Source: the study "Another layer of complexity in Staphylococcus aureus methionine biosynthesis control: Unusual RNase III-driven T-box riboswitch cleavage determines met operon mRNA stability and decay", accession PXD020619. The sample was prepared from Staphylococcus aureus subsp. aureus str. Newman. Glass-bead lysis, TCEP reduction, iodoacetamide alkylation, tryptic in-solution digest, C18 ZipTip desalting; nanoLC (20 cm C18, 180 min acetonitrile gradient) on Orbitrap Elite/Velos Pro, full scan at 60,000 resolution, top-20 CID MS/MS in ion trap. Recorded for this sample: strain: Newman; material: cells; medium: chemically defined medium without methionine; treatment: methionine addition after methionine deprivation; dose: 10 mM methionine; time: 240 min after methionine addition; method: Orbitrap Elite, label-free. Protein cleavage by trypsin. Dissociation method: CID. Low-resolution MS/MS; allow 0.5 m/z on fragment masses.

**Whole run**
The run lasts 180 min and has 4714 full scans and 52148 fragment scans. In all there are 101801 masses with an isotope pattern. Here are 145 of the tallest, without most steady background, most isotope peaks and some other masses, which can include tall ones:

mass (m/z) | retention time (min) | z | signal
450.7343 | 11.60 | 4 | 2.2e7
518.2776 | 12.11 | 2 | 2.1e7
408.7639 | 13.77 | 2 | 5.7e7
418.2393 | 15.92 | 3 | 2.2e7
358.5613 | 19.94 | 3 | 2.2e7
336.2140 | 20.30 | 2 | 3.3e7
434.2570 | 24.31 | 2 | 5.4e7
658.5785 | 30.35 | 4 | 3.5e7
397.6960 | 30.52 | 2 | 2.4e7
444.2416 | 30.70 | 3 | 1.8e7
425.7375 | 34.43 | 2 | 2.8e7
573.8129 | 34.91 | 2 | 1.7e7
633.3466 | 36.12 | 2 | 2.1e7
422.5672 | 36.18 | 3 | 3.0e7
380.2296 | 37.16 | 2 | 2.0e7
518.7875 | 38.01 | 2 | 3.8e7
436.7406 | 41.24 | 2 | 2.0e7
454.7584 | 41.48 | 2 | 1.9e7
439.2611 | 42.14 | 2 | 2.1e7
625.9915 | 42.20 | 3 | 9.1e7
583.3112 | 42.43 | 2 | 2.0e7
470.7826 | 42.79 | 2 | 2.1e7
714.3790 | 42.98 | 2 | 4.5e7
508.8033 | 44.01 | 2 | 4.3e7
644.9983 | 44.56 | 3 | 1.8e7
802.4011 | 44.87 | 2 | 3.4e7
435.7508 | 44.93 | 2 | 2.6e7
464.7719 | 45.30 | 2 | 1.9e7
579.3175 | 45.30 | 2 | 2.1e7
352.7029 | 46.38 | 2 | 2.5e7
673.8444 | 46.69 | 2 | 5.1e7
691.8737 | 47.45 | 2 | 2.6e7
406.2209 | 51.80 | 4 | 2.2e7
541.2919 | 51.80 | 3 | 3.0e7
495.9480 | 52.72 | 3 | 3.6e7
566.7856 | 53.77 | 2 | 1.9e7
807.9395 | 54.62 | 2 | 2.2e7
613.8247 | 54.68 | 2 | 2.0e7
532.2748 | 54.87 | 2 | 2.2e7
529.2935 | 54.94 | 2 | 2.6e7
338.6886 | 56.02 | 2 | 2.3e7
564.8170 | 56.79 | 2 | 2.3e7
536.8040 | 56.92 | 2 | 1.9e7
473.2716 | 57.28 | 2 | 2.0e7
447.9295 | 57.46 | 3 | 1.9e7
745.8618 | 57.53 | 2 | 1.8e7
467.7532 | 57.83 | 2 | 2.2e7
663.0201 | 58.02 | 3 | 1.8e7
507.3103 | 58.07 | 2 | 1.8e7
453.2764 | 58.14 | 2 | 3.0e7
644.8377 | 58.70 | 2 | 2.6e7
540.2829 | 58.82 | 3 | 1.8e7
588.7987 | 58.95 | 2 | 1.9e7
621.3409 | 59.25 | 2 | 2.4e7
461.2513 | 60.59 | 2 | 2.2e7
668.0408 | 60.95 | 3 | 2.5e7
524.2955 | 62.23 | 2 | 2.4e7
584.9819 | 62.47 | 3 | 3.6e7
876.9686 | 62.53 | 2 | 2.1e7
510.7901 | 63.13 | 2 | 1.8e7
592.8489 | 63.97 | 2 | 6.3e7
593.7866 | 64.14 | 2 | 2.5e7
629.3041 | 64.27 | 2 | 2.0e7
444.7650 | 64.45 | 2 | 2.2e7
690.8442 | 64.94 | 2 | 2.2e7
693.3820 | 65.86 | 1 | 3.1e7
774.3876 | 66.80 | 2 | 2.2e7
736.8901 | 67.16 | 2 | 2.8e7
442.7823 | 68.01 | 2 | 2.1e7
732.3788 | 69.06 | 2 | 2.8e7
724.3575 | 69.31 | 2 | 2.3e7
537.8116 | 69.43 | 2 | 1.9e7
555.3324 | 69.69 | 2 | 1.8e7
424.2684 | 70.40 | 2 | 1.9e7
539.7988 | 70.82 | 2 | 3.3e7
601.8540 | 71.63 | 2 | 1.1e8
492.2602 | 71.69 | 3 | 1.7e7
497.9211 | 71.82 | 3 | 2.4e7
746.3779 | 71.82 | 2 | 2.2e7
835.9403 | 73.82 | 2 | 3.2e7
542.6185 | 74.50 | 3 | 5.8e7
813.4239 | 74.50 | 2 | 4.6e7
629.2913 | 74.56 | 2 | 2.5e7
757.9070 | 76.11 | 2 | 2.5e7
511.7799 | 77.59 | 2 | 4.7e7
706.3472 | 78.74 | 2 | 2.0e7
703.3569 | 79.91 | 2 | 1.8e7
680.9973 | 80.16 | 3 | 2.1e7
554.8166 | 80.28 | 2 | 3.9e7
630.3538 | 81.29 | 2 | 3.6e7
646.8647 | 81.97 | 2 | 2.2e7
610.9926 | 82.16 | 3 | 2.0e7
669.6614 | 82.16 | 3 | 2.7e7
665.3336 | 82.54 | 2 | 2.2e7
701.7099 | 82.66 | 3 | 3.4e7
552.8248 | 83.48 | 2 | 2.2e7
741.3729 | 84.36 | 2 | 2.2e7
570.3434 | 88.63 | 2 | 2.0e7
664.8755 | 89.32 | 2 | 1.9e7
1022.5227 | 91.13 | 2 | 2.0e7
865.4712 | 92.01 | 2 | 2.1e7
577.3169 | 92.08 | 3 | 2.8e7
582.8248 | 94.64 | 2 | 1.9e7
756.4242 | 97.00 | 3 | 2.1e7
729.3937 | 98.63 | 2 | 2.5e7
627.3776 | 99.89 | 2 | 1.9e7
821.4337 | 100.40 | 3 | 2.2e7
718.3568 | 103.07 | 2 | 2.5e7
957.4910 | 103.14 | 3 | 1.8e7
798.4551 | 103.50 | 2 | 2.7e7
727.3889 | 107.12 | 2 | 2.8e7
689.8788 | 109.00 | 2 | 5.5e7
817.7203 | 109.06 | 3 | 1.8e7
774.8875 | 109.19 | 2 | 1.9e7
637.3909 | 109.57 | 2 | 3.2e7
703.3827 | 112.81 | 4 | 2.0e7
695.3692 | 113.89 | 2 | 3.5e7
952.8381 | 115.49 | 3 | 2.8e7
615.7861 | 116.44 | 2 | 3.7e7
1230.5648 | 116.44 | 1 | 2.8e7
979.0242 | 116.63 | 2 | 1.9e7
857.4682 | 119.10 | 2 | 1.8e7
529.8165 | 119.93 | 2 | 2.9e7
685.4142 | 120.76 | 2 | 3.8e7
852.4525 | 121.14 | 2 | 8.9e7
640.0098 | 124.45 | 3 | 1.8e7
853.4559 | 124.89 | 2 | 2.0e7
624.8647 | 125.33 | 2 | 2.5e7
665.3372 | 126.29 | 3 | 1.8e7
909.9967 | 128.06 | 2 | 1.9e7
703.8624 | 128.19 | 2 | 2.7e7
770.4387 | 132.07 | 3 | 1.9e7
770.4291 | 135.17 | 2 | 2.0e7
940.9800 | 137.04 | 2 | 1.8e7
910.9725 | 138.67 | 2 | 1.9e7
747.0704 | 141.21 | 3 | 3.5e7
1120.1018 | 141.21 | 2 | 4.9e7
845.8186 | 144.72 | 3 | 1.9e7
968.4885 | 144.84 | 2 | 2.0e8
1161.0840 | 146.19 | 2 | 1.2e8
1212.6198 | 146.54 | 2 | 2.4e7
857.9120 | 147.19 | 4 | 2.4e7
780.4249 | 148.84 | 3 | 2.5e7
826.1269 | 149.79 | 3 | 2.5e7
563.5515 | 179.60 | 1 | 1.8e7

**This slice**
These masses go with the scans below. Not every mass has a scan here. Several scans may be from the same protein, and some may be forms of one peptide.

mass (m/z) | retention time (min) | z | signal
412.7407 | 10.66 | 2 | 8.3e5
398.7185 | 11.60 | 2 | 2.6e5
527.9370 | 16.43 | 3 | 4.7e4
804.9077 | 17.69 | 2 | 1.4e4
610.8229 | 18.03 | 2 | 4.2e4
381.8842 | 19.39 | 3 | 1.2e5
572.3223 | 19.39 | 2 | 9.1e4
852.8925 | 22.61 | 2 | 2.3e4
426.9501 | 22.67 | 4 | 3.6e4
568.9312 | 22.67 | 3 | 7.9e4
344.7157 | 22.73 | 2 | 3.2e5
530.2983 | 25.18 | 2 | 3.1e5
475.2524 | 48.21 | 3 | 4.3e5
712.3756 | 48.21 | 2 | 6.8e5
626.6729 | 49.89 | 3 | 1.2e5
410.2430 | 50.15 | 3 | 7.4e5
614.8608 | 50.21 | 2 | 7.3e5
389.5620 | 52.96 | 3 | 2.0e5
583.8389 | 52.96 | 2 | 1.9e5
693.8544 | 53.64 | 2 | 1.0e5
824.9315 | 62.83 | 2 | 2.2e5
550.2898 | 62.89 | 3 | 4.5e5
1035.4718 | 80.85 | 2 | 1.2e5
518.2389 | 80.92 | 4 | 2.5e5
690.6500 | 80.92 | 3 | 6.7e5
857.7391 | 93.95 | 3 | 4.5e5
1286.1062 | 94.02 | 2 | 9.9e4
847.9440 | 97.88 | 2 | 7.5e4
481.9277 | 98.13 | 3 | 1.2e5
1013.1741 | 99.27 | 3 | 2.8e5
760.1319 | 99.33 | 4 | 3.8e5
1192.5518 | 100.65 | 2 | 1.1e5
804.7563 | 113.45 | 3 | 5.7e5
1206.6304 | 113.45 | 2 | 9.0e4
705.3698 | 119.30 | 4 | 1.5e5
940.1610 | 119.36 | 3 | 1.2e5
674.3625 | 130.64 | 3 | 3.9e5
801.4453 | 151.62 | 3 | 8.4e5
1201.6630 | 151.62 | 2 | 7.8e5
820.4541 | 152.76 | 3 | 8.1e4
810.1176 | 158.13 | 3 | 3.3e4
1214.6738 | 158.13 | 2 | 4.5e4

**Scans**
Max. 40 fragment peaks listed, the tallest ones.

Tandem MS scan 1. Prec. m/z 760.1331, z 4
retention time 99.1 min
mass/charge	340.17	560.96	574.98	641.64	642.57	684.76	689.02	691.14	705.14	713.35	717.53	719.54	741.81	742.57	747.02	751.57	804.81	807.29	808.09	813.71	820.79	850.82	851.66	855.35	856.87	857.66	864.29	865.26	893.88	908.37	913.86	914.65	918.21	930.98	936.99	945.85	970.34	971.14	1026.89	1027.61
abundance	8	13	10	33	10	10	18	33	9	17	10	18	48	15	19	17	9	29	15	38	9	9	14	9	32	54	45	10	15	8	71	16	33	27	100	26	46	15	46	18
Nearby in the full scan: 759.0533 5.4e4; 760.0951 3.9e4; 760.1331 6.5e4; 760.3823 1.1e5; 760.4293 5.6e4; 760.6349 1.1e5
Likeliest peptide: TEEEEFRNIYNMTVTQIPTNKPVQR
Confidence in the match: fairly high
Peak identities: 574.98 (b(9)++); 641.64 (y(11)++); 691.14 (y(12)++); 713.35 (b(11)++); 741.81 (y(13)++); 807.29 (y(14)++); 850.82 (y(21)+++); 864.29 (y(15)++); 945.85 (y(16)++)

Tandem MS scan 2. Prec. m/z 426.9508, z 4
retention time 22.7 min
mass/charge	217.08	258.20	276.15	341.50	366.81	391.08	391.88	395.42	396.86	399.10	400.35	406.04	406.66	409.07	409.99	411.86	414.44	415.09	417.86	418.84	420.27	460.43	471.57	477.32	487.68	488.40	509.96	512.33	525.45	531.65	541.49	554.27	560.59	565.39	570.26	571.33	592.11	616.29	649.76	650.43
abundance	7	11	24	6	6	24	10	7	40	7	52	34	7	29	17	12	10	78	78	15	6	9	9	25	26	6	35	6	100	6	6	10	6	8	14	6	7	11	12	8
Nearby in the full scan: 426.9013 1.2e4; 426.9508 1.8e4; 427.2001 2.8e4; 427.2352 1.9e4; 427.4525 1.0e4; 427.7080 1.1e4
Likeliest peptide: MLKQDEDYKYDEK
Confidence in the match: high
Peak identities: 217.08 (a(2)); 258.20 (y(2)-H2O); 276.15 (y(2)); 391.08 (y(3)); 477.32 (b(11)+++); 487.68 (y(11)+++); 512.33 (b(8)++); 525.45 (y(12)+++); 554.27 (y(4)); 616.29 (b(5))

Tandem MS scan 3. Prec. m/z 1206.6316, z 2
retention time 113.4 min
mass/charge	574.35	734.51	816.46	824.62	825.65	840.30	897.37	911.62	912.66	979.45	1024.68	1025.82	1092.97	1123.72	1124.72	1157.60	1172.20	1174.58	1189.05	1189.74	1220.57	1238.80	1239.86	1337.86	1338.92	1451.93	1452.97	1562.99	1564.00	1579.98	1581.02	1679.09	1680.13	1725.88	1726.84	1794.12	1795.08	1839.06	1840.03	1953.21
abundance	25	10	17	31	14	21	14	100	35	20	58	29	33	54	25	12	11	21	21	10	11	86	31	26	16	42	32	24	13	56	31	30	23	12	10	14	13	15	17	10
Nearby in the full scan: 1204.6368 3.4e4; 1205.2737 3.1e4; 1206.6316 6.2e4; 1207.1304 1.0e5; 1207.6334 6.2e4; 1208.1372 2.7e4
Likeliest peptide: VENLYDVQNVDVISHINTALR
Confidence in the match: high
Peak identities: 574.35 (y(5)); 734.51 (b(6)); 816.46 (b(7)-NH3); 824.62 (y(7)); 825.65 (y(7) isotope); 840.30 (y(15)++); 911.62 (y(8)); 912.66 (y(8) isotope); 979.45 (y(17)++); 1024.68 (y(9)); 1025.82 (y(9) isotope); 1092.97 (y(19)++); 1123.72 (y(10)); 1124.72 (y(10) isotope); 1157.60 (b(10)-NH3); 1174.58 (b(10)); 1238.80 (y(11)); 1239.86 (y(11) isotope); 1337.86 (y(12)); 1338.92 (y(12) isotope); 1451.93 (y(13)); 1452.97 (y(13) isotope); 1562.99 (y(14)-NH3); 1564.00 (y(14)-NH3 isotope); 1579.98 (y(14)); 1581.02 (y(14) isotope); 1679.09 (y(15)); 1680.13 (y(15) isotope); 1725.88 (b(15)); 1726.84 (b(15) isotope); 1794.12 (y(16)); 1795.08 (y(16) isotope); 1839.06 (b(16)); 1840.03 (b(16) isotope); 1953.21 (b(17))

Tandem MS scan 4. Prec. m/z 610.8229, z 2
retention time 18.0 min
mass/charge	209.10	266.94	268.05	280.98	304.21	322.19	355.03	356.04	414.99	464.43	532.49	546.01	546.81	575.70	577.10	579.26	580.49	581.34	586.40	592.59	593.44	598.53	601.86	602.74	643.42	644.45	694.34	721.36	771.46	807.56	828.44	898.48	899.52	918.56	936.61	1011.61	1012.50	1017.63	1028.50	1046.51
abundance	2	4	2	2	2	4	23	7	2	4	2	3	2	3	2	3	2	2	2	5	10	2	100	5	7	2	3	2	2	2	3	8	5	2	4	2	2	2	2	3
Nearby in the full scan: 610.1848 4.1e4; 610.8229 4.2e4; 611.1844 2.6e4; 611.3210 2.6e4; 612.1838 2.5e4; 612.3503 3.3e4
Likeliest peptide: QREIIYNER
Confidence in the match: high
Peak identities: 304.21 (y(2)); 581.34 (y(4)); 601.86 (p-H2O++); 694.34 (y(5)); 807.56 (y(6)); 936.61 (y(7)); 1046.51 (b(8))

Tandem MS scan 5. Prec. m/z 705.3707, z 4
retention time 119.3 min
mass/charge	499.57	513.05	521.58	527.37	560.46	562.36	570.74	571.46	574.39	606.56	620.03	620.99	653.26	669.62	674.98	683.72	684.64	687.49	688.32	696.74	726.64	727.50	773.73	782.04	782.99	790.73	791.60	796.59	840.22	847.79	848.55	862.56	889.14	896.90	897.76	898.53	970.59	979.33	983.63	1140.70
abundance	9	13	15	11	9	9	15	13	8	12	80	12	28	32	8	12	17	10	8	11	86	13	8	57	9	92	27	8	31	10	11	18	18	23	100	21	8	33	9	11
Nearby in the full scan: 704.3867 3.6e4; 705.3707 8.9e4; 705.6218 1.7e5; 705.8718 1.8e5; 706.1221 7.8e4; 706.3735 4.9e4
Against scan 3, the neutral mass is about 406.21 Da heavier. Shared peaks include that scan's y(5), y(15)++ and y(17)++. Moved by the same mass: that scan's b(6) to 1140.70 (b(9) here).
Likeliest peptide: MFKVENLYDVQNVDVISHINTALR
Confidence in the match: high
Peak identities: 513.05 (y(9)++ or b(8)++); 560.46 (y(15)+++); 570.74 (b(9)++); 574.39 (y(5)); 620.03 (y(11)++); 653.26 (y(17)+++); 669.62 (y(12)++); 687.49 (y(6)); 726.64 (y(13)++); 790.73 (y(14)++); 840.22 (y(15)++); 848.55 (b(14)++); 862.56 (b(7)); 897.76 (y(16)++); 979.33 (y(17)++); 1140.70 (b(9))

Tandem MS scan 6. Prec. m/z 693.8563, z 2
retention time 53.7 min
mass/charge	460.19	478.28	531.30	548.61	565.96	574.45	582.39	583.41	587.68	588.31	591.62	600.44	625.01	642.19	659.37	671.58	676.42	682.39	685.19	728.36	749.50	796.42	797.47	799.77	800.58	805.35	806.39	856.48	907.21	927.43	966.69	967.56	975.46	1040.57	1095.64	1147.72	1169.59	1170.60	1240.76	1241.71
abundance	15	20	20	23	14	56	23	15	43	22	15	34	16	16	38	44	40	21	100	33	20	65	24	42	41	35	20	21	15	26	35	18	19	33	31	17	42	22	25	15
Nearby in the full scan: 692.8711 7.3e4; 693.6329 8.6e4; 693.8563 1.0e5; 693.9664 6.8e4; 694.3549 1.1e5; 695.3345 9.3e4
Likeliest peptide: (cam)-FSEGLHQAIEAK
Confidence in the match: medium
Peak identities: 460.19 (b(4)-H2O); 478.28 (b(4)); 531.30 (y(5)); 548.61 (y(10)++); 659.37 (y(6)); 685.19 (p-H2O++); 728.36 (b(6)); 796.42 (y(7)); 797.47 (y(7) isotope); 856.48 (b(7)); 927.43 (b(8)); 966.69 (y(9)); 967.56 (y(9) isotope); 1040.57 (b(9)); 1095.64 (y(10)); 1169.59 (b(10)); 1170.60 (b(10) isotope); 1240.76 (b(11)); 1241.71 (b(11) isotope)

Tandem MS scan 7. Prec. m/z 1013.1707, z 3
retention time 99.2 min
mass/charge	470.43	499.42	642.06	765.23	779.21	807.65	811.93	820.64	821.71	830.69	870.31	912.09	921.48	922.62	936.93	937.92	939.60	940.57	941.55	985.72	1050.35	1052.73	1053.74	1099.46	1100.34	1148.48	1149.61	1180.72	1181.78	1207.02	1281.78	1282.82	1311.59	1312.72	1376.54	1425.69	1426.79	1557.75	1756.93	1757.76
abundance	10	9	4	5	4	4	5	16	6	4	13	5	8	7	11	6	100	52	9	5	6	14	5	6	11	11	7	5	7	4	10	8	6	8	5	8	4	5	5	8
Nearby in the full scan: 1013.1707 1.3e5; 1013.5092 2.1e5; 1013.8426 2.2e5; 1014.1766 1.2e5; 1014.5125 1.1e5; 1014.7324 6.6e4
Likeliest peptide: TEEEEFRNIYNMTVTQIPTNKPVQR
Confidence in the match: fairly high
Peak identities: 470.43 (y(8)++); 499.42 (y(4)); 765.23 (b(6)); 820.64 (b(13)-H2O++); 870.31 (b(14)-H2O++ or b(14)-NH3++); 921.48 (b(7)); 939.60 (y(8)); 940.57 (y(8) isotope); 1052.73 (y(9)); 1053.74 (y(9) isotope); 1148.48 (b(9)); 1149.61 (b(9) isotope); 1180.72 (y(10)); 1281.78 (y(11)); 1282.82 (y(11) isotope); 1311.59 (b(10)); 1425.69 (b(11)); 1426.79 (b(11) isotope); 1756.93 (b(14))

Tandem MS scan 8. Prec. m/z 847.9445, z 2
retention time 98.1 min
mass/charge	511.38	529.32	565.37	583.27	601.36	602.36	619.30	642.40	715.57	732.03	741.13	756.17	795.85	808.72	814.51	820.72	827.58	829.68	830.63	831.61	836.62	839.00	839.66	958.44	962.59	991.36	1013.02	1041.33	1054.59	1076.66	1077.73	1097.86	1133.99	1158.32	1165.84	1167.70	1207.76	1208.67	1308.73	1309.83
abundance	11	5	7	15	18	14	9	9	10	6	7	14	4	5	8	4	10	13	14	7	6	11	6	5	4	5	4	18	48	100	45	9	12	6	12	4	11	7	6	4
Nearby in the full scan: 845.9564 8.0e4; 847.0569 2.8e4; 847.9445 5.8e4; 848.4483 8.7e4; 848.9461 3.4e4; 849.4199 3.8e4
Likeliest peptide: TLTATMPTYLN(deam)ALAGR
Confidence in the match: fairly high
Peak identities: 601.36 (b(6)-H2O); 619.30 (b(6)); 715.57 (y(7)); 732.03 (y(14)-H2O++); 741.13 (y(14)++); 839.00 (p-H2O++); 1076.66 (y(10)); 1077.73 (y(10) isotope); 1207.76 (y(11)); 1308.73 (y(12)); 1309.83 (y(12) isotope)

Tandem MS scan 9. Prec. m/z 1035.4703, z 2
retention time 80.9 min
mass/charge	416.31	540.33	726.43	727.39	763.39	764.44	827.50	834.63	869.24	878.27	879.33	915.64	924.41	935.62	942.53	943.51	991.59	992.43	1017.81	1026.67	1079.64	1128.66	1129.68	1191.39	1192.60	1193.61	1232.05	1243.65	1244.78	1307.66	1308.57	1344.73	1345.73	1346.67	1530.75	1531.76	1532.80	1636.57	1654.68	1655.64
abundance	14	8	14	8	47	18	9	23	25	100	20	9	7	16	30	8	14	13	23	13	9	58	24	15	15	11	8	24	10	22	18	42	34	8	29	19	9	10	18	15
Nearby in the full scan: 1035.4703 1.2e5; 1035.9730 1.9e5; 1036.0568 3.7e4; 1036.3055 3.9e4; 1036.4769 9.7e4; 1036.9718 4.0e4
Likeliest peptide: SIDSHWTDHIDTMDQLR
Confidence in the match: high
Peak identities: 416.31 (y(3)); 540.33 (b(5)); 726.43 (b(6)); 727.39 (b(6) isotope); 763.39 (y(6)); 764.44 (y(6) isotope); 827.50 (b(7)); 834.63 (y(13)++); 878.27 (y(14)++); 924.41 (b(8)-H2O); 935.62 (y(15)++); 942.53 (b(8)); 943.51 (b(8) isotope); 991.59 (y(8)); 1026.67 (p-H2O++); 1079.64 (b(9)); 1128.66 (y(9)); 1129.68 (y(9) isotope); 1243.65 (y(10)); 1244.78 (y(10) isotope); 1307.66 (b(11)); 1308.57 (b(11) isotope); 1344.73 (y(11)); 1345.73 (y(11) isotope); 1530.75 (y(12)); 1531.76 (y(12) isotope); 1654.68 (b(14)); 1655.64 (b(14) isotope)

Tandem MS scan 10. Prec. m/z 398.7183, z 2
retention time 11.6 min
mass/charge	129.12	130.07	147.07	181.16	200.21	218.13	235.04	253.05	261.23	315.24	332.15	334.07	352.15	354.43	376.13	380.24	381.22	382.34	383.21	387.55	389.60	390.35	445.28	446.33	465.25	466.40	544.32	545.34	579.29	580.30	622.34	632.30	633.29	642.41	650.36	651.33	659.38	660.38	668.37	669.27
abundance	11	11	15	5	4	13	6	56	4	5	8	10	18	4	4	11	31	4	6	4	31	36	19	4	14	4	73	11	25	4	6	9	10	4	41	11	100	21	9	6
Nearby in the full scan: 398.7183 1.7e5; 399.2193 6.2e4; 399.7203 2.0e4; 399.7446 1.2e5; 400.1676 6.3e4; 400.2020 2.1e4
Likeliest peptide: HDVLNAK
Confidence in the match: high
Peak identities: 129.12 (y(1)-H2O); 147.07 (y(1)); 200.21 (y(2)-H2O); 218.13 (y(2)); 235.04 (b(2)-H2O); 253.05 (b(2)); 315.24 (y(3)-NH3); 332.15 (y(3)); 334.07 (b(3)-H2O); 352.15 (b(3)); 389.60 (p-H2O++); 445.28 (y(4)); 446.33 (y(4) isotope); 465.25 (b(4)); 466.40 (b(4) isotope); 544.32 (y(5)); 545.34 (y(5) isotope); 579.29 (b(5)); 580.30 (b(5) isotope); 622.34 (a(6)); 632.30 (b(6)-H2O); 633.29 (b(6)-NH3); 642.41 (y(6)-NH3); 650.36 (b(6)); 651.33 (b(6) isotope); 659.38 (y(6)); 660.38 (y(6) isotope)

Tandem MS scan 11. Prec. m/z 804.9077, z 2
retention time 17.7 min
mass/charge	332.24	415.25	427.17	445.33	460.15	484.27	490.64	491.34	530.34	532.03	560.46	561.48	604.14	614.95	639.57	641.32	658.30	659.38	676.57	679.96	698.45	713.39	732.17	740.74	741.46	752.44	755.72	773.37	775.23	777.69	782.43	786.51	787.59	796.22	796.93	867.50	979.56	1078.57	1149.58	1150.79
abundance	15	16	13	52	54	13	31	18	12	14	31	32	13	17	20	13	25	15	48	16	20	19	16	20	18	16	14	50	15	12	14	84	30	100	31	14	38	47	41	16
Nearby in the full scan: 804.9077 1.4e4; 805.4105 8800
Likeliest peptide: NHEREAEIVAGAGQK
Confidence in the match: low
Peak identities: 332.24 (y(3)); 460.15 (y(5)); 614.95 (y(12)++); 639.57 (b(12)++); 732.17 (b(14)++); 796.22 (p-H2O++); 979.56 (b(8)); 1078.57 (b(9)); 1149.58 (b(10))

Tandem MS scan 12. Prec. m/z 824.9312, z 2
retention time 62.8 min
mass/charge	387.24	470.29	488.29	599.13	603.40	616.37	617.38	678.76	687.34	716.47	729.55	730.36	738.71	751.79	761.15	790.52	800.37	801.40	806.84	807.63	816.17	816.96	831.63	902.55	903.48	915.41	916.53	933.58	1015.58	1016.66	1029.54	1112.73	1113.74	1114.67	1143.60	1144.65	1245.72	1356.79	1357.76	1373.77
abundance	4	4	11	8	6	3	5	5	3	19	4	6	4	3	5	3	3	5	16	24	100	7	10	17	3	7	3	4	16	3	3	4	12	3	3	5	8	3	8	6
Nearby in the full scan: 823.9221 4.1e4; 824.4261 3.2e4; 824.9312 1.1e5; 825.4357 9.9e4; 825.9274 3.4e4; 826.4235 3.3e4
Likeliest peptide: QFQTELADIDNVKK
Confidence in the match: high
Peak identities: 387.24 (b(3)-NH3); 470.29 (y(4)-H2O); 488.29 (b(4)-NH3 or y(4)); 603.40 (y(5)); 616.37 (b(5)-H2O); 617.38 (b(5)-NH3); 687.34 (y(12)++); 716.47 (y(6)); 730.36 (b(6)-NH3); 761.15 (y(13)++); 790.52 (a(7)); 800.37 (b(7)-H2O); 801.40 (b(7)-NH3); 816.17 (p-H2O++); 831.63 (y(7)); 902.55 (y(8)); 903.48 (y(8) isotope); 915.41 (b(8)-H2O); 933.58 (b(8)); 1015.58 (y(9)); 1016.66 (y(9) isotope); 1029.54 (b(9)-NH3); 1143.60 (b(10)-H2O); 1245.72 (y(11)); 1357.76 (b(12)-NH3); 1373.77 (y(12))

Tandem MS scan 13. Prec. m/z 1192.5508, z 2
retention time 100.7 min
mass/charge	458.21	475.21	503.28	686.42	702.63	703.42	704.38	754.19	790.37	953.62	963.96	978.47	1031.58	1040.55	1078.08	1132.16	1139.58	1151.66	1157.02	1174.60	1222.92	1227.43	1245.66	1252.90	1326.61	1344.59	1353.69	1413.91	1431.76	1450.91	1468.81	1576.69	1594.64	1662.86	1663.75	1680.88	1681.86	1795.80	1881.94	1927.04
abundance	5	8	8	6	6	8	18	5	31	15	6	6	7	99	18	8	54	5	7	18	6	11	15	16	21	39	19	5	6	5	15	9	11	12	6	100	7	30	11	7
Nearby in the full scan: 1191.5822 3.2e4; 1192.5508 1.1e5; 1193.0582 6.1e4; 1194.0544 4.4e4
Likeliest peptide: TQLDMDPDDTIVSYSSIQNNK
Confidence in the match: high
Peak identities: 458.21 (b(4)); 503.28 (y(4)); 703.42 (y(6)); 704.38 (b(6)); 790.37 (y(7)); 953.62 (y(8)); 963.96 (y(17)++); 1031.58 (b(9)); 1040.55 (y(9)); 1078.08 (y(19)++); 1139.58 (y(10)); 1227.43 (b(11)-H2O); 1245.66 (b(11)); 1252.90 (y(11)); 1326.61 (b(12)-H2O); 1344.59 (b(12)); 1353.69 (y(12)); 1413.91 (b(13)-H2O); 1431.76 (b(13)); 1450.91 (y(13)-H2O); 1468.81 (y(13)); 1576.69 (b(14)-H2O); 1594.64 (b(14)); 1662.86 (y(15)-H2O); 1680.88 (y(15)); 1795.80 (y(16)); 1881.94 (b(17)); 1927.04 (y(17))

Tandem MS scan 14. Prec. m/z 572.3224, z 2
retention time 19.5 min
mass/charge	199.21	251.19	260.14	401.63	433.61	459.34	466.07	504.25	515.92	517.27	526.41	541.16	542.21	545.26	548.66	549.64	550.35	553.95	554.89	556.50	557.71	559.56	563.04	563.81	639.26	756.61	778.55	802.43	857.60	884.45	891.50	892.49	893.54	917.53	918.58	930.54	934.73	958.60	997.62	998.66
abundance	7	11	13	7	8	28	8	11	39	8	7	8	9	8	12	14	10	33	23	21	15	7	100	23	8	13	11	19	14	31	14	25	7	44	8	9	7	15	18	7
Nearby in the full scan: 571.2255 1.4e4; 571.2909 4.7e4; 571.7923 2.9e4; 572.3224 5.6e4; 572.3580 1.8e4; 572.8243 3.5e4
Likeliest peptide: ILDGNNKEIK
Confidence in the match: high
Peak identities: 199.21 (a(2)); 260.14 (y(2)); 401.63 (y(7)++); 459.34 (y(8)++); 515.92 (y(9)++); 517.27 (y(4)); 563.04 (p-H2O++); 802.43 (y(7)); 884.45 (b(8)); 917.53 (y(8)); 918.58 (y(8) isotope); 997.62 (b(9)); 998.66 (b(9) isotope)

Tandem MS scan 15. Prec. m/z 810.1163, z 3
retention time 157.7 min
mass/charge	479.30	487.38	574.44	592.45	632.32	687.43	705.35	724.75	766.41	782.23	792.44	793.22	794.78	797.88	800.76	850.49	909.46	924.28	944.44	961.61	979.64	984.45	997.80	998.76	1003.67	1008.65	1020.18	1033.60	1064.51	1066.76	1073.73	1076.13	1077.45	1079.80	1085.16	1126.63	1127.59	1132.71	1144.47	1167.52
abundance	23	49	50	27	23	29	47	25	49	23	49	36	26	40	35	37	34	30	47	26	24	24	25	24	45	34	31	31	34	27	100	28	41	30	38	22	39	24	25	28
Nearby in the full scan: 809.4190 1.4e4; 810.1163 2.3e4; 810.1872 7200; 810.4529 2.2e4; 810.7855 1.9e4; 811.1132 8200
Likeliest peptide: (+26)-AGQPVLLGTVAVETSEYISNLLK
Confidence in the match: fairly high
Peak identities: 479.30 (b(5)); 487.38 (y(4)); 574.44 (y(5)); 592.45 (b(6)); 687.43 (y(6)); 705.35 (b(7)); 850.49 (y(7)); 961.61 (y(8)-H2O); 979.64 (y(8)); 1033.60 (b(11)); 1066.76 (y(9)); 1073.73 (y(20)++); 1076.13 (b(21)-H2O++); 1085.16 (b(21)++); 1132.71 (b(12)); 1167.52 (y(10))

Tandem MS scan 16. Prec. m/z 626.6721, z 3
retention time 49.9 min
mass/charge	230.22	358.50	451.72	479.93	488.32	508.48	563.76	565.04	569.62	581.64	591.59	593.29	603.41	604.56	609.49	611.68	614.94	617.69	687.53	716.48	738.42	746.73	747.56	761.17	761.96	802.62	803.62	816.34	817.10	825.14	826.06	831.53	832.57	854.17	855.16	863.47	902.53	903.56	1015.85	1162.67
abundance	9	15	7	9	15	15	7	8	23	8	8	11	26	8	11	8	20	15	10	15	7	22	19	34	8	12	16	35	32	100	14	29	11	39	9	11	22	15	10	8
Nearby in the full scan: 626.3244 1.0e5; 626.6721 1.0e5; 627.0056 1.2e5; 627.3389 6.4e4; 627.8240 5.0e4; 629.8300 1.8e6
Compared with scan 12, the neutral mass is about 229.15 Da heavier. Shared peaks include that scan's y(5), y(6), y(7), y(8) and y(13)++. Moved by the same mass: scan 12's b(8) to 1162.67 (b(10) here).
Likeliest peptide: TKQFQTELADIDNVKK
Confidence in the match: high
Peak identities: 230.22 (b(2)); 451.72 (y(8)++); 479.93 (b(8)-H2O++); 488.32 (y(4)); 508.48 (y(9)++); 563.76 (y(10)-H2O++); 581.64 (b(10)++); 593.29 (y(15)+++); 603.41 (y(5)); 604.56 (y(5) isotope); 716.48 (y(6)); 761.17 (y(13)++); 802.62 (b(14)++); 825.14 (y(14)++); 831.53 (y(7)); 832.57 (y(7) isotope); 863.47 (b(7)); 902.53 (y(8)); 903.56 (y(8) isotope); 1162.67 (b(10))

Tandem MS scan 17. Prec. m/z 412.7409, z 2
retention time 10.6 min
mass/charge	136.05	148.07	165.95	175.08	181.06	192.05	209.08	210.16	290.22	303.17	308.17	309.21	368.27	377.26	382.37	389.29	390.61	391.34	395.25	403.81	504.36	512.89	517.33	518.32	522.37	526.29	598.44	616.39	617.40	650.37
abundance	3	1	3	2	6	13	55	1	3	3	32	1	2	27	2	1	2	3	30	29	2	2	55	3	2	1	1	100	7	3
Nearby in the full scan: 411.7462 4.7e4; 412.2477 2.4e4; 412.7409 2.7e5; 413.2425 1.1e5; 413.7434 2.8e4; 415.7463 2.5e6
Likeliest peptide: AHVTLQR
Confidence in the match: high
Peak identities: 175.08 (y(1)); 181.06 (a(2)); 192.05 (b(2)-NH3); 209.08 (b(2)); 290.22 (b(3)-H2O); 303.17 (y(2)); 308.17 (b(3)); 377.26 (y(6)++); 391.34 (b(4)-H2O); 403.81 (p-H2O++); 517.33 (y(4)); 518.32 (y(4) isotope); 522.37 (b(5)); 616.39 (y(5)); 617.40 (y(5) isotope); 650.37 (b(6))

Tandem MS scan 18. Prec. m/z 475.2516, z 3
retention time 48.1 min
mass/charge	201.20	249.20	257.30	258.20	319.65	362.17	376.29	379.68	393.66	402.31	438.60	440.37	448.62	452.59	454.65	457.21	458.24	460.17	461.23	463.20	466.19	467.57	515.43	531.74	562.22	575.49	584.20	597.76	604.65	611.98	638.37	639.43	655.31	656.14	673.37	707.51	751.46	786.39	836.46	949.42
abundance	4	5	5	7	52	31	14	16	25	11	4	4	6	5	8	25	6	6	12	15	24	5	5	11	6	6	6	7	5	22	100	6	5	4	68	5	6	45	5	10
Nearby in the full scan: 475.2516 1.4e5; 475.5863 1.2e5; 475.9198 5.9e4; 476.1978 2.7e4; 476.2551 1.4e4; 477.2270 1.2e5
Likeliest peptide: NDKSDLIYISQK
Confidence in the match: high
Peak identities: 258.20 (y(2)-NH3); 319.65 (y(5)++); 362.17 (y(3)); 376.29 (y(6)++); 393.66 (b(7)++); 457.21 (y(4)-H2O); 466.19 (b(8)-H2O++); 531.74 (b(9)++); 575.49 (b(10)++); 597.76 (y(10)++); 638.37 (y(5)); 673.37 (b(6)); 751.46 (y(6)); 786.39 (b(7)); 949.42 (b(8))

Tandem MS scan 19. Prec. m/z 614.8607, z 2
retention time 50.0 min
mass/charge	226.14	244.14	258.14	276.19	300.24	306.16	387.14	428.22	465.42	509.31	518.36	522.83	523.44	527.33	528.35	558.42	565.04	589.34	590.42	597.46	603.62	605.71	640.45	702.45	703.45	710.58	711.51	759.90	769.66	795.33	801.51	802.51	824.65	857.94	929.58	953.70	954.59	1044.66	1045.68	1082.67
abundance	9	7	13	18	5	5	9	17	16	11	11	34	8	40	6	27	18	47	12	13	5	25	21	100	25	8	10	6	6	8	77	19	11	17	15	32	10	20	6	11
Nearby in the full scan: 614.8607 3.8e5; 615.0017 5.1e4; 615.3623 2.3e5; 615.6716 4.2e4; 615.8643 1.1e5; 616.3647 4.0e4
Likeliest peptide: LADKVIALEEK
Confidence in the match: high
Peak identities: 258.14 (y(2)-H2O); 276.19 (y(2)); 300.24 (b(3)); 387.14 (y(3)-H2O); 428.22 (b(4)); 465.42 (y(8)++); 509.31 (b(5)-H2O); 518.36 (y(4)); 522.83 (y(9)++); 527.33 (b(5)); 528.35 (b(5) isotope); 558.42 (y(10)++); 589.34 (y(5)); 590.42 (y(5) isotope); 605.71 (p-H2O++); 640.45 (b(6)); 702.45 (y(6)); 703.45 (y(6) isotope); 711.51 (b(7)); 801.51 (y(7)); 802.51 (y(7) isotope); 824.65 (b(8)); 929.58 (y(8)); 953.70 (b(9)); 954.59 (b(9) isotope); 1044.66 (y(9)); 1045.68 (y(9) isotope); 1082.67 (b(10))

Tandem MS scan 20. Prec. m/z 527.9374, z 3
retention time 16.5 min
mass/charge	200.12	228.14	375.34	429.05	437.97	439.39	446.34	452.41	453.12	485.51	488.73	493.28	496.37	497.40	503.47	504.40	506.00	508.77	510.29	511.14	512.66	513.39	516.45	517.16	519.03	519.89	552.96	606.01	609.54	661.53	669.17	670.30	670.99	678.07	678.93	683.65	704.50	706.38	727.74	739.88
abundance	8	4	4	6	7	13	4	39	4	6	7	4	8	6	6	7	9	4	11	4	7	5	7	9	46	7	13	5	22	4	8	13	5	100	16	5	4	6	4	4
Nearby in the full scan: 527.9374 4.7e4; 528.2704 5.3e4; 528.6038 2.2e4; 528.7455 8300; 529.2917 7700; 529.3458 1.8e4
Likeliest peptide: (cam)-AVHLTEQGADKAER
Confidence in the match: medium
Next best: AVH(cam)LTEQGADKAER, very low
Peak identities under the best match: 200.12 (a(2)); 228.14 (b(2)); 375.34 (y(3)); 437.97 (y(8)++); 452.41 (y(12)+++); 503.47 (y(4)); 552.96 (y(10)++); 609.54 (y(11)++); 669.17 (y(12)-H2O++ or y(12)-NH3++); 678.07 (y(12)++); 704.50 (b(13)++)

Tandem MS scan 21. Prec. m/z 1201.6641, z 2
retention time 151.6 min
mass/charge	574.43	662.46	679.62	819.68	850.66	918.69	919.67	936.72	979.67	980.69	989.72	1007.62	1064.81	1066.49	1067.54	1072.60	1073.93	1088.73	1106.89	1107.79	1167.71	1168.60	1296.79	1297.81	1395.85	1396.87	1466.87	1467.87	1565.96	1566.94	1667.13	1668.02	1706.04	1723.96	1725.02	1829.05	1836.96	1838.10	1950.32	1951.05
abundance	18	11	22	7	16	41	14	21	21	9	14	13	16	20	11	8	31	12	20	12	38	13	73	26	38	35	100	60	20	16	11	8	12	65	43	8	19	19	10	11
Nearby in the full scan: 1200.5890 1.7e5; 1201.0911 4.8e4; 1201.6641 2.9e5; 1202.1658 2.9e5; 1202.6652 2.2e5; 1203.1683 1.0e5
Relative to scan 15, this peptide measures about 26.01 Da lighter. Shared peaks include scan 15's y(5), y(7), y(8), y(9), y(10) and y(20)++. Shifted by that mass: scan 15's b(7) to 679.62, b(11) to 1007.62, b(12) to 1106.89.
Likeliest peptide: AGQPVLLGTVAVETSEYISNLLK
Confidence in the match: high
Peak identities: 574.43 (y(5)); 662.46 (b(7)-NH3); 679.62 (b(7)); 819.68 (b(9)-H2O); 850.66 (y(7)); 918.69 (b(10)-H2O); 936.72 (b(10)); 979.67 (y(8)); 980.69 (y(8) isotope); 989.72 (b(11)-H2O); 1007.62 (b(11)); 1064.81 (y(20)-H2O++); 1066.49 (y(9)); 1067.54 (y(9) isotope); 1073.93 (y(20)++); 1088.73 (b(12)-H2O); 1106.89 (b(12)); 1107.79 (b(12) isotope); 1167.71 (y(10)); 1168.60 (y(10) isotope); 1296.79 (y(11)); 1297.81 (y(11) isotope); 1395.85 (y(12)); 1396.87 (y(12) isotope); 1466.87 (y(13)); 1467.87 (y(13) isotope); 1565.96 (y(14)); 1566.94 (y(14) isotope); 1667.13 (y(15)); 1668.02 (y(15) isotope); 1706.04 (y(16)-H2O); 1723.96 (y(16)); 1725.02 (y(16) isotope); 1829.05 (b(18)); 1836.96 (y(17)); 1838.10 (y(17) isotope); 1950.32 (y(18))

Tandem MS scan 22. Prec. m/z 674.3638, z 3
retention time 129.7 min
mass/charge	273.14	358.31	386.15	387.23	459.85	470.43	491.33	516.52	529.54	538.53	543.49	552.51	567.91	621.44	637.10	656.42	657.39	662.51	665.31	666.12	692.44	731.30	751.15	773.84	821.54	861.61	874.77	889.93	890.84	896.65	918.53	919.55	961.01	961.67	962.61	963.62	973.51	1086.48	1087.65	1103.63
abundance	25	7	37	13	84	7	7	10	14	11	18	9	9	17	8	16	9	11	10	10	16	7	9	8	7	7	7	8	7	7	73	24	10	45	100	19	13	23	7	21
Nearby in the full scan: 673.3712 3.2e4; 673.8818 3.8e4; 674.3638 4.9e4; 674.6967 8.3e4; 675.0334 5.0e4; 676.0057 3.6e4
Likeliest peptide: QNDYLDKILPEAYALVR
Confidence in the match: high
Peak identities: 358.31 (b(3)); 459.85 (y(8)++); 516.52 (y(9)++); 543.49 (b(9)-H2O++); 552.51 (b(9)++); 621.44 (y(5)); 637.10 (y(11)++); 656.42 (b(11)-H2O++); 665.31 (b(11)++); 692.44 (y(6)); 731.30 (b(6)-H2O); 751.15 (y(13)++); 821.54 (y(7)); 874.77 (b(15)++); 889.93 (y(15)++); 918.53 (y(8)); 919.55 (y(8) isotope); 973.51 (b(8)-NH3); 1103.63 (b(9))

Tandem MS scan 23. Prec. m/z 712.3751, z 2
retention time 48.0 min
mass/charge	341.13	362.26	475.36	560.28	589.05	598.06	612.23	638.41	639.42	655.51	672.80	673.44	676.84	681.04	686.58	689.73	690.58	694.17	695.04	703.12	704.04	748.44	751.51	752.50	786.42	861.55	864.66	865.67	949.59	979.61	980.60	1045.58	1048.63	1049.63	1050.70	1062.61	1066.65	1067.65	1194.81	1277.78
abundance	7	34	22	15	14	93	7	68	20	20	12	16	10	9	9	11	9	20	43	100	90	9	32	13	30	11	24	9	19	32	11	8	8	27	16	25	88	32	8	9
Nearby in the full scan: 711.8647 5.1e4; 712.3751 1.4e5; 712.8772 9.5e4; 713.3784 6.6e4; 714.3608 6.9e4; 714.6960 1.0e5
The same neutral mass as scan 18, in a different charge state and at about the same time. Recurring here: scan 18's b(6), b(7), b(8), y(3), y(5), y(6) and y(10)++.
Likeliest peptide: NDKSDLIYISQK
Confidence in the match: high
Peak identities: 341.13 (b(3)-NH3); 362.26 (y(3)); 475.36 (y(4)); 560.28 (b(5)); 589.05 (y(10)-H2O++); 598.06 (y(10)++); 638.41 (y(5)); 639.42 (y(5) isotope); 655.51 (y(11)++ or b(6)-H2O); 673.44 (b(6)); 703.12 (p-H2O++); 751.51 (y(6)); 752.50 (y(6) isotope); 786.42 (b(7)); 864.66 (y(7)); 865.67 (y(7) isotope); 949.59 (b(8)); 979.61 (y(8)); 980.60 (y(8) isotope); 1045.58 (b(9)-NH3); 1048.63 (y(9)-H2O); 1049.63 (y(9)-NH3); 1050.70 (y(9)-NH3 isotope); 1062.61 (b(9)); 1066.65 (y(9)); 1067.65 (y(9) isotope); 1194.81 (y(10)); 1277.78 (b(11))

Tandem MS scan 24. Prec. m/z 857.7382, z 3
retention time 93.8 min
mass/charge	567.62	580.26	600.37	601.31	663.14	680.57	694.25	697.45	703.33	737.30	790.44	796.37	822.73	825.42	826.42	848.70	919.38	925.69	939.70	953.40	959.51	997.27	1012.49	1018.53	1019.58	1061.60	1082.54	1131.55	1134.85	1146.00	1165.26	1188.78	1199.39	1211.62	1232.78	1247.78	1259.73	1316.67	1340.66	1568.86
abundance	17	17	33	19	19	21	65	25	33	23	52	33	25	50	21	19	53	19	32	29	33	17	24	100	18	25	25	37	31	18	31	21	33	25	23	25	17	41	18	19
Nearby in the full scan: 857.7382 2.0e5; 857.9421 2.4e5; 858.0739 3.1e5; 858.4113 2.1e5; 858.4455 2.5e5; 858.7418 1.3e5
Likeliest peptide: IEAAYQSQKDILEEQMNEFER
Confidence in the match: high
Peak identities: 567.62 (b(10)++); 580.26 (y(4)); 663.14 (y(10)++); 694.25 (y(5)); 825.42 (y(6)); 826.42 (y(6) isotope); 939.70 (b(16)++); 953.40 (y(7)); 1012.49 (y(16)++); 1082.54 (y(8)); 1134.85 (b(19)++); 1165.26 (y(19)++); 1199.39 (b(20)++); 1211.62 (y(9)); 1247.78 (b(11))

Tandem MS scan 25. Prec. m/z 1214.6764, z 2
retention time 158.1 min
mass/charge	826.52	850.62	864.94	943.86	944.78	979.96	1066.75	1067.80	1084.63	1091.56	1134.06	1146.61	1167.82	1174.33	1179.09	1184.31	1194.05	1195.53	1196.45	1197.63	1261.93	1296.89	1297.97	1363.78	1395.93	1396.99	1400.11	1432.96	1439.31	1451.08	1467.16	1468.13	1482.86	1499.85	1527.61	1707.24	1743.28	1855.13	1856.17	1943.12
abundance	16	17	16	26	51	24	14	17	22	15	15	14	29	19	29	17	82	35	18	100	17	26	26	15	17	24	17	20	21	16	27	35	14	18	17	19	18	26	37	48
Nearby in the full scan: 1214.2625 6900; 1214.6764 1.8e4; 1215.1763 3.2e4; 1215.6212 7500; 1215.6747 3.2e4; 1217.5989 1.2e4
Likeliest peptide: (+26)-AGQPVLLGTVAVETSEYISNLLK
Confidence in the match: very low
Peak identities: 850.62 (y(7)); 944.78 (b(10)-H2O); 1066.75 (y(9)); 1167.82 (y(10)); 1261.93 (b(13)); 1296.89 (y(11)); 1297.97 (y(11) isotope); 1395.93 (y(12)); 1432.96 (b(15)-NH3); 1855.13 (b(18)); 1856.17 (b(18) isotope)

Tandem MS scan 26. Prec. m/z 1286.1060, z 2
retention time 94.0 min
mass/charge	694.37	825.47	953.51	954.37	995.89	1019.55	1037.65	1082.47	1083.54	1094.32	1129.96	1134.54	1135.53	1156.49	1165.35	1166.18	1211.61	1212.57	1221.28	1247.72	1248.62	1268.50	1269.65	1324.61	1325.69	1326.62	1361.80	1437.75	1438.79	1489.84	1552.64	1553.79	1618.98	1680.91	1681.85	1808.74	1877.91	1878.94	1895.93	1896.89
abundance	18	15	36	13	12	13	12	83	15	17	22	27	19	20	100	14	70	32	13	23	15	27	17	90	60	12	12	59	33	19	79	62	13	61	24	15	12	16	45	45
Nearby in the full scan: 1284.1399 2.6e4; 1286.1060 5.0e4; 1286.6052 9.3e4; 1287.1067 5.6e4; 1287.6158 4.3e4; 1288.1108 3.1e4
The same neutral mass as scan 24, in a different charge state and at about the same time. Recurring here: scan 24's b(11), y(5), y(6), y(7), y(8), y(9) and y(19)++.
Likeliest peptide: IEAAYQSQKDILEEQMNEFER
Confidence in the match: high
Peak identities: 694.37 (y(5)); 825.47 (y(6)); 953.51 (y(7)); 954.37 (y(7) isotope); 1019.55 (b(9)); 1082.47 (y(8)); 1083.54 (y(8) isotope); 1094.32 (y(17)++); 1134.54 (b(10)); 1135.53 (b(10) isotope); 1165.35 (y(19)++); 1211.61 (y(9)); 1212.57 (y(9) isotope); 1247.72 (b(11)); 1248.62 (b(11) isotope); 1324.61 (y(10)); 1325.69 (y(10) isotope); 1437.75 (y(11)); 1438.79 (y(11) isotope); 1489.84 (b(13)); 1552.64 (y(12)); 1553.79 (y(12) isotope); 1618.98 (b(14)); 1680.91 (y(13)); 1681.85 (y(13) isotope); 1877.91 (b(16)); 1878.94 (y(15)-NH3); 1895.93 (y(15)); 1896.89 (y(15) isotope)

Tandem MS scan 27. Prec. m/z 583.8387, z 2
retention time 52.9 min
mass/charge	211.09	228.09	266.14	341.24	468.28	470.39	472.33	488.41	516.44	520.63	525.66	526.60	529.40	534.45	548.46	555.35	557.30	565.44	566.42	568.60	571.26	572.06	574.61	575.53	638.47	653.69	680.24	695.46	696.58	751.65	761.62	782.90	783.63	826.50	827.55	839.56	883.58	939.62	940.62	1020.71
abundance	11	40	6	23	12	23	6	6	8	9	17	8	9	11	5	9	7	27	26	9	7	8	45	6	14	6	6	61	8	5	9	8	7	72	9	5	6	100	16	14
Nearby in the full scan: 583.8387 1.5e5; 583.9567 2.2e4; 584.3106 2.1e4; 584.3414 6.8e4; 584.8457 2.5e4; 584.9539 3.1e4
Likeliest peptide: VQIMGGIAIHK
Confidence in the match: high
Peak identities: 211.09 (b(2)-NH3); 228.09 (b(2)); 266.14 (y(2)-H2O); 341.24 (b(3)); 468.28 (y(4)); 470.39 (y(9)++); 472.33 (b(4)); 529.40 (b(5)); 534.45 (y(10)++); 574.61 (p-H2O++); 638.47 (y(6)); 695.46 (y(7)); 696.58 (y(7) isotope); 826.50 (y(8)); 827.55 (y(8) isotope); 883.58 (b(9)); 939.62 (y(9)); 940.62 (y(9) isotope); 1020.71 (b(10))

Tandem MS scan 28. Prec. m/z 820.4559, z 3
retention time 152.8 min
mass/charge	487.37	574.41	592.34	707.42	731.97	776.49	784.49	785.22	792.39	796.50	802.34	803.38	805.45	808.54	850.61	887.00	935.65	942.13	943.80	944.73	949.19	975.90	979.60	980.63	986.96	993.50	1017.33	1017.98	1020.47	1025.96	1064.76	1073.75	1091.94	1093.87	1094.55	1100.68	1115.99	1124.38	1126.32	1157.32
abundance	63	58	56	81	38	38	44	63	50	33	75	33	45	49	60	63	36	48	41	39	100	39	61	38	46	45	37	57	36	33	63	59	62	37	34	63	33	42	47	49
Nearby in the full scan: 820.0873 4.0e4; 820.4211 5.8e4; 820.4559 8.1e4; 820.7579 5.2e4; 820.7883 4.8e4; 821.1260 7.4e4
Likeliest peptide: (cam)-AGQPVLLGTVAVETSEYISNLLK
Confidence in the match: very low
Peak identities: 487.37 (y(4)); 574.41 (y(5)); 805.45 (b(16)++); 850.61 (y(7)); 887.00 (b(17)++); 943.80 (b(18)++); 975.90 (y(18)++); 979.60 (y(8)); 980.63 (y(8) isotope); 986.96 (b(19)++); 1073.75 (y(20)++); 1100.68 (b(21)++); 1157.32 (b(22)++)

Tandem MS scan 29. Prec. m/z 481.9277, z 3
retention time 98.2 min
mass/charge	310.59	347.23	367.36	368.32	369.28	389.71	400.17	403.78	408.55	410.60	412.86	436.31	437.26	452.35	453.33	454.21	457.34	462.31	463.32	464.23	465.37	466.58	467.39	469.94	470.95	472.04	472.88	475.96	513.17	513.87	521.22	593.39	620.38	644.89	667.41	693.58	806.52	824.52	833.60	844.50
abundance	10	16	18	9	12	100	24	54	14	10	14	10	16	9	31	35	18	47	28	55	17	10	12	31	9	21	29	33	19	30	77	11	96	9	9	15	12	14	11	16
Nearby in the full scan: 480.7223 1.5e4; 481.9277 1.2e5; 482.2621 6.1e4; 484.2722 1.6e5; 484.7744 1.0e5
Likeliest peptide: HFDIPTLVIC(cam)TK
Confidence in the match: high
Peak identities: 347.23 (b(6)-H2O++); 367.36 (y(6)++); 400.17 (b(3)); 403.78 (b(7)-H2O++); 412.86 (b(7)++); 453.33 (b(8)-H2O++); 462.31 (b(8)++); 475.96 (p-H2O+++); 513.17 (b(4)); 521.22 (y(4)); 620.38 (y(5)); 824.52 (b(7))

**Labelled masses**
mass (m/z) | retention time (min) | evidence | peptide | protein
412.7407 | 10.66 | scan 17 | AHVTLQR | secA1
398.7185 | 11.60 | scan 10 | HDVLNAK | secA1
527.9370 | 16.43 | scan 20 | (cam)-AVHLTEQGADKAER (uncertain) | secA1, if the peptide is right
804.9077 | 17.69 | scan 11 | NHEREAEIVAGAGQK (only a guess) | secA1, if the peptide is right
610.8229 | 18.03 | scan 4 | QREIIYNER | secA1
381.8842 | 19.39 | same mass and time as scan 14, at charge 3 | ILDGNNKEIK | secA1
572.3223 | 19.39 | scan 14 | ILDGNNKEIK | secA1
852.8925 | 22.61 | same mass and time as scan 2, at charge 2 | MLKQDEDYKYDEK | secA1
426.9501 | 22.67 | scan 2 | MLKQDEDYKYDEK | secA1
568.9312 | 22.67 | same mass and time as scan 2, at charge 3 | MLKQDEDYKYDEK | secA1
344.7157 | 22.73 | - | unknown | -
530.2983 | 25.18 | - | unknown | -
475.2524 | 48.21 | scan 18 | NDKSDLIYISQK | secA1
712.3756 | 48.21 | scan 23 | NDKSDLIYISQK | secA1
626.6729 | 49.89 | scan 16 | TKQFQTELADIDNVKK | secA1
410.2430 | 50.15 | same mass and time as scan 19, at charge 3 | LADKVIALEEK | secA1
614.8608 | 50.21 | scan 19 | LADKVIALEEK | secA1
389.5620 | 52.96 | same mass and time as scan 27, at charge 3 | VQIMGGIAIHK | secA1
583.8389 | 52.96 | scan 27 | VQIMGGIAIHK | secA1
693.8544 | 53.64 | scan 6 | (cam)-FSEGLHQAIEAK (uncertain) | secA1, if the peptide is right
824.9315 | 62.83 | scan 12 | QFQTELADIDNVKK | secA1
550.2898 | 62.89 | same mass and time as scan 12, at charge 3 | QFQTELADIDNVKK | secA1
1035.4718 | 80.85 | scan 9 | SIDSHWTDHIDTMDQLR | secA1
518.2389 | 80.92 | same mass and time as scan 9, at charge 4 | SIDSHWTDHIDTMDQLR | secA1
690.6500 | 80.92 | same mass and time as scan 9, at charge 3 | SIDSHWTDHIDTMDQLR | secA1
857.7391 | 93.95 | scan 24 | IEAAYQSQKDILEEQMNEFER | secA1
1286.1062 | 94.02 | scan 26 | IEAAYQSQKDILEEQMNEFER | secA1
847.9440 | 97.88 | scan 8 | TLTATMPTYLN(deam)ALAGR | secA1
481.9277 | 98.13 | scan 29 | HFDIPTLVIC(cam)TK | engB
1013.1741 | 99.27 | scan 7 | TEEEEFRNIYNMTVTQIPTNKPVQR | secA1
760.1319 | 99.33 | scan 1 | TEEEEFRNIYNMTVTQIPTNKPVQR | secA1
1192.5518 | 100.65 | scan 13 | TQLDMDPDDTIVSYSSIQNNK | engB
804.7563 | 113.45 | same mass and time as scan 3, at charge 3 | VENLYDVQNVDVISHINTALR | secA1
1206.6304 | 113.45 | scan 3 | VENLYDVQNVDVISHINTALR | secA1
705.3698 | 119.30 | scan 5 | MFKVENLYDVQNVDVISHINTALR | secA1
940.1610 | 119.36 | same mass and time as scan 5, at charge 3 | MFKVENLYDVQNVDVISHINTALR | secA1
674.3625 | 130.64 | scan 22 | QNDYLDKILPEAYALVR | secA1
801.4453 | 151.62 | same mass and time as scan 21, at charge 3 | AGQPVLLGTVAVETSEYISNLLK | secA1
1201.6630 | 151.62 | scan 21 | AGQPVLLGTVAVETSEYISNLLK | secA1
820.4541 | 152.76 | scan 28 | (cam)-AGQPVLLGTVAVETSEYISNLLK (only a guess) | secA1, if the peptide is right
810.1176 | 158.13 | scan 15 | (+26)-AGQPVLLGTVAVETSEYISNLLK | secA1
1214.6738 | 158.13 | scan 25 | (+26)-AGQPVLLGTVAVETSEYISNLLK (only a guess) | secA1, if the peptide is right

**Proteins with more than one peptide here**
- Scans 1, 2, 3, 4, 5, 7, 8, 9, 10, 12, 14, 15, 16, 17, 18, 19, 21, 22, 23, 24, 26 and 27: 18 peptides of Protein translocase subunit SecA 1 (secA1, A6QF62). These scans cover residues 7-16, 21-31, 44-76, 90-100, 113-128, 249-261, 278-308, 382-418, 434-456, 462-468, 612-620, 696-716 and 722-738 of its 843 residues. Scans 6, 11, 20, 25 and 28 may belong here too.
- Scans 13 and 29: 2 peptides of Probable GTP-binding protein EngB (engB, A6QHK7). These scans cover residues 134-145 and 163-183 of its 196 residues.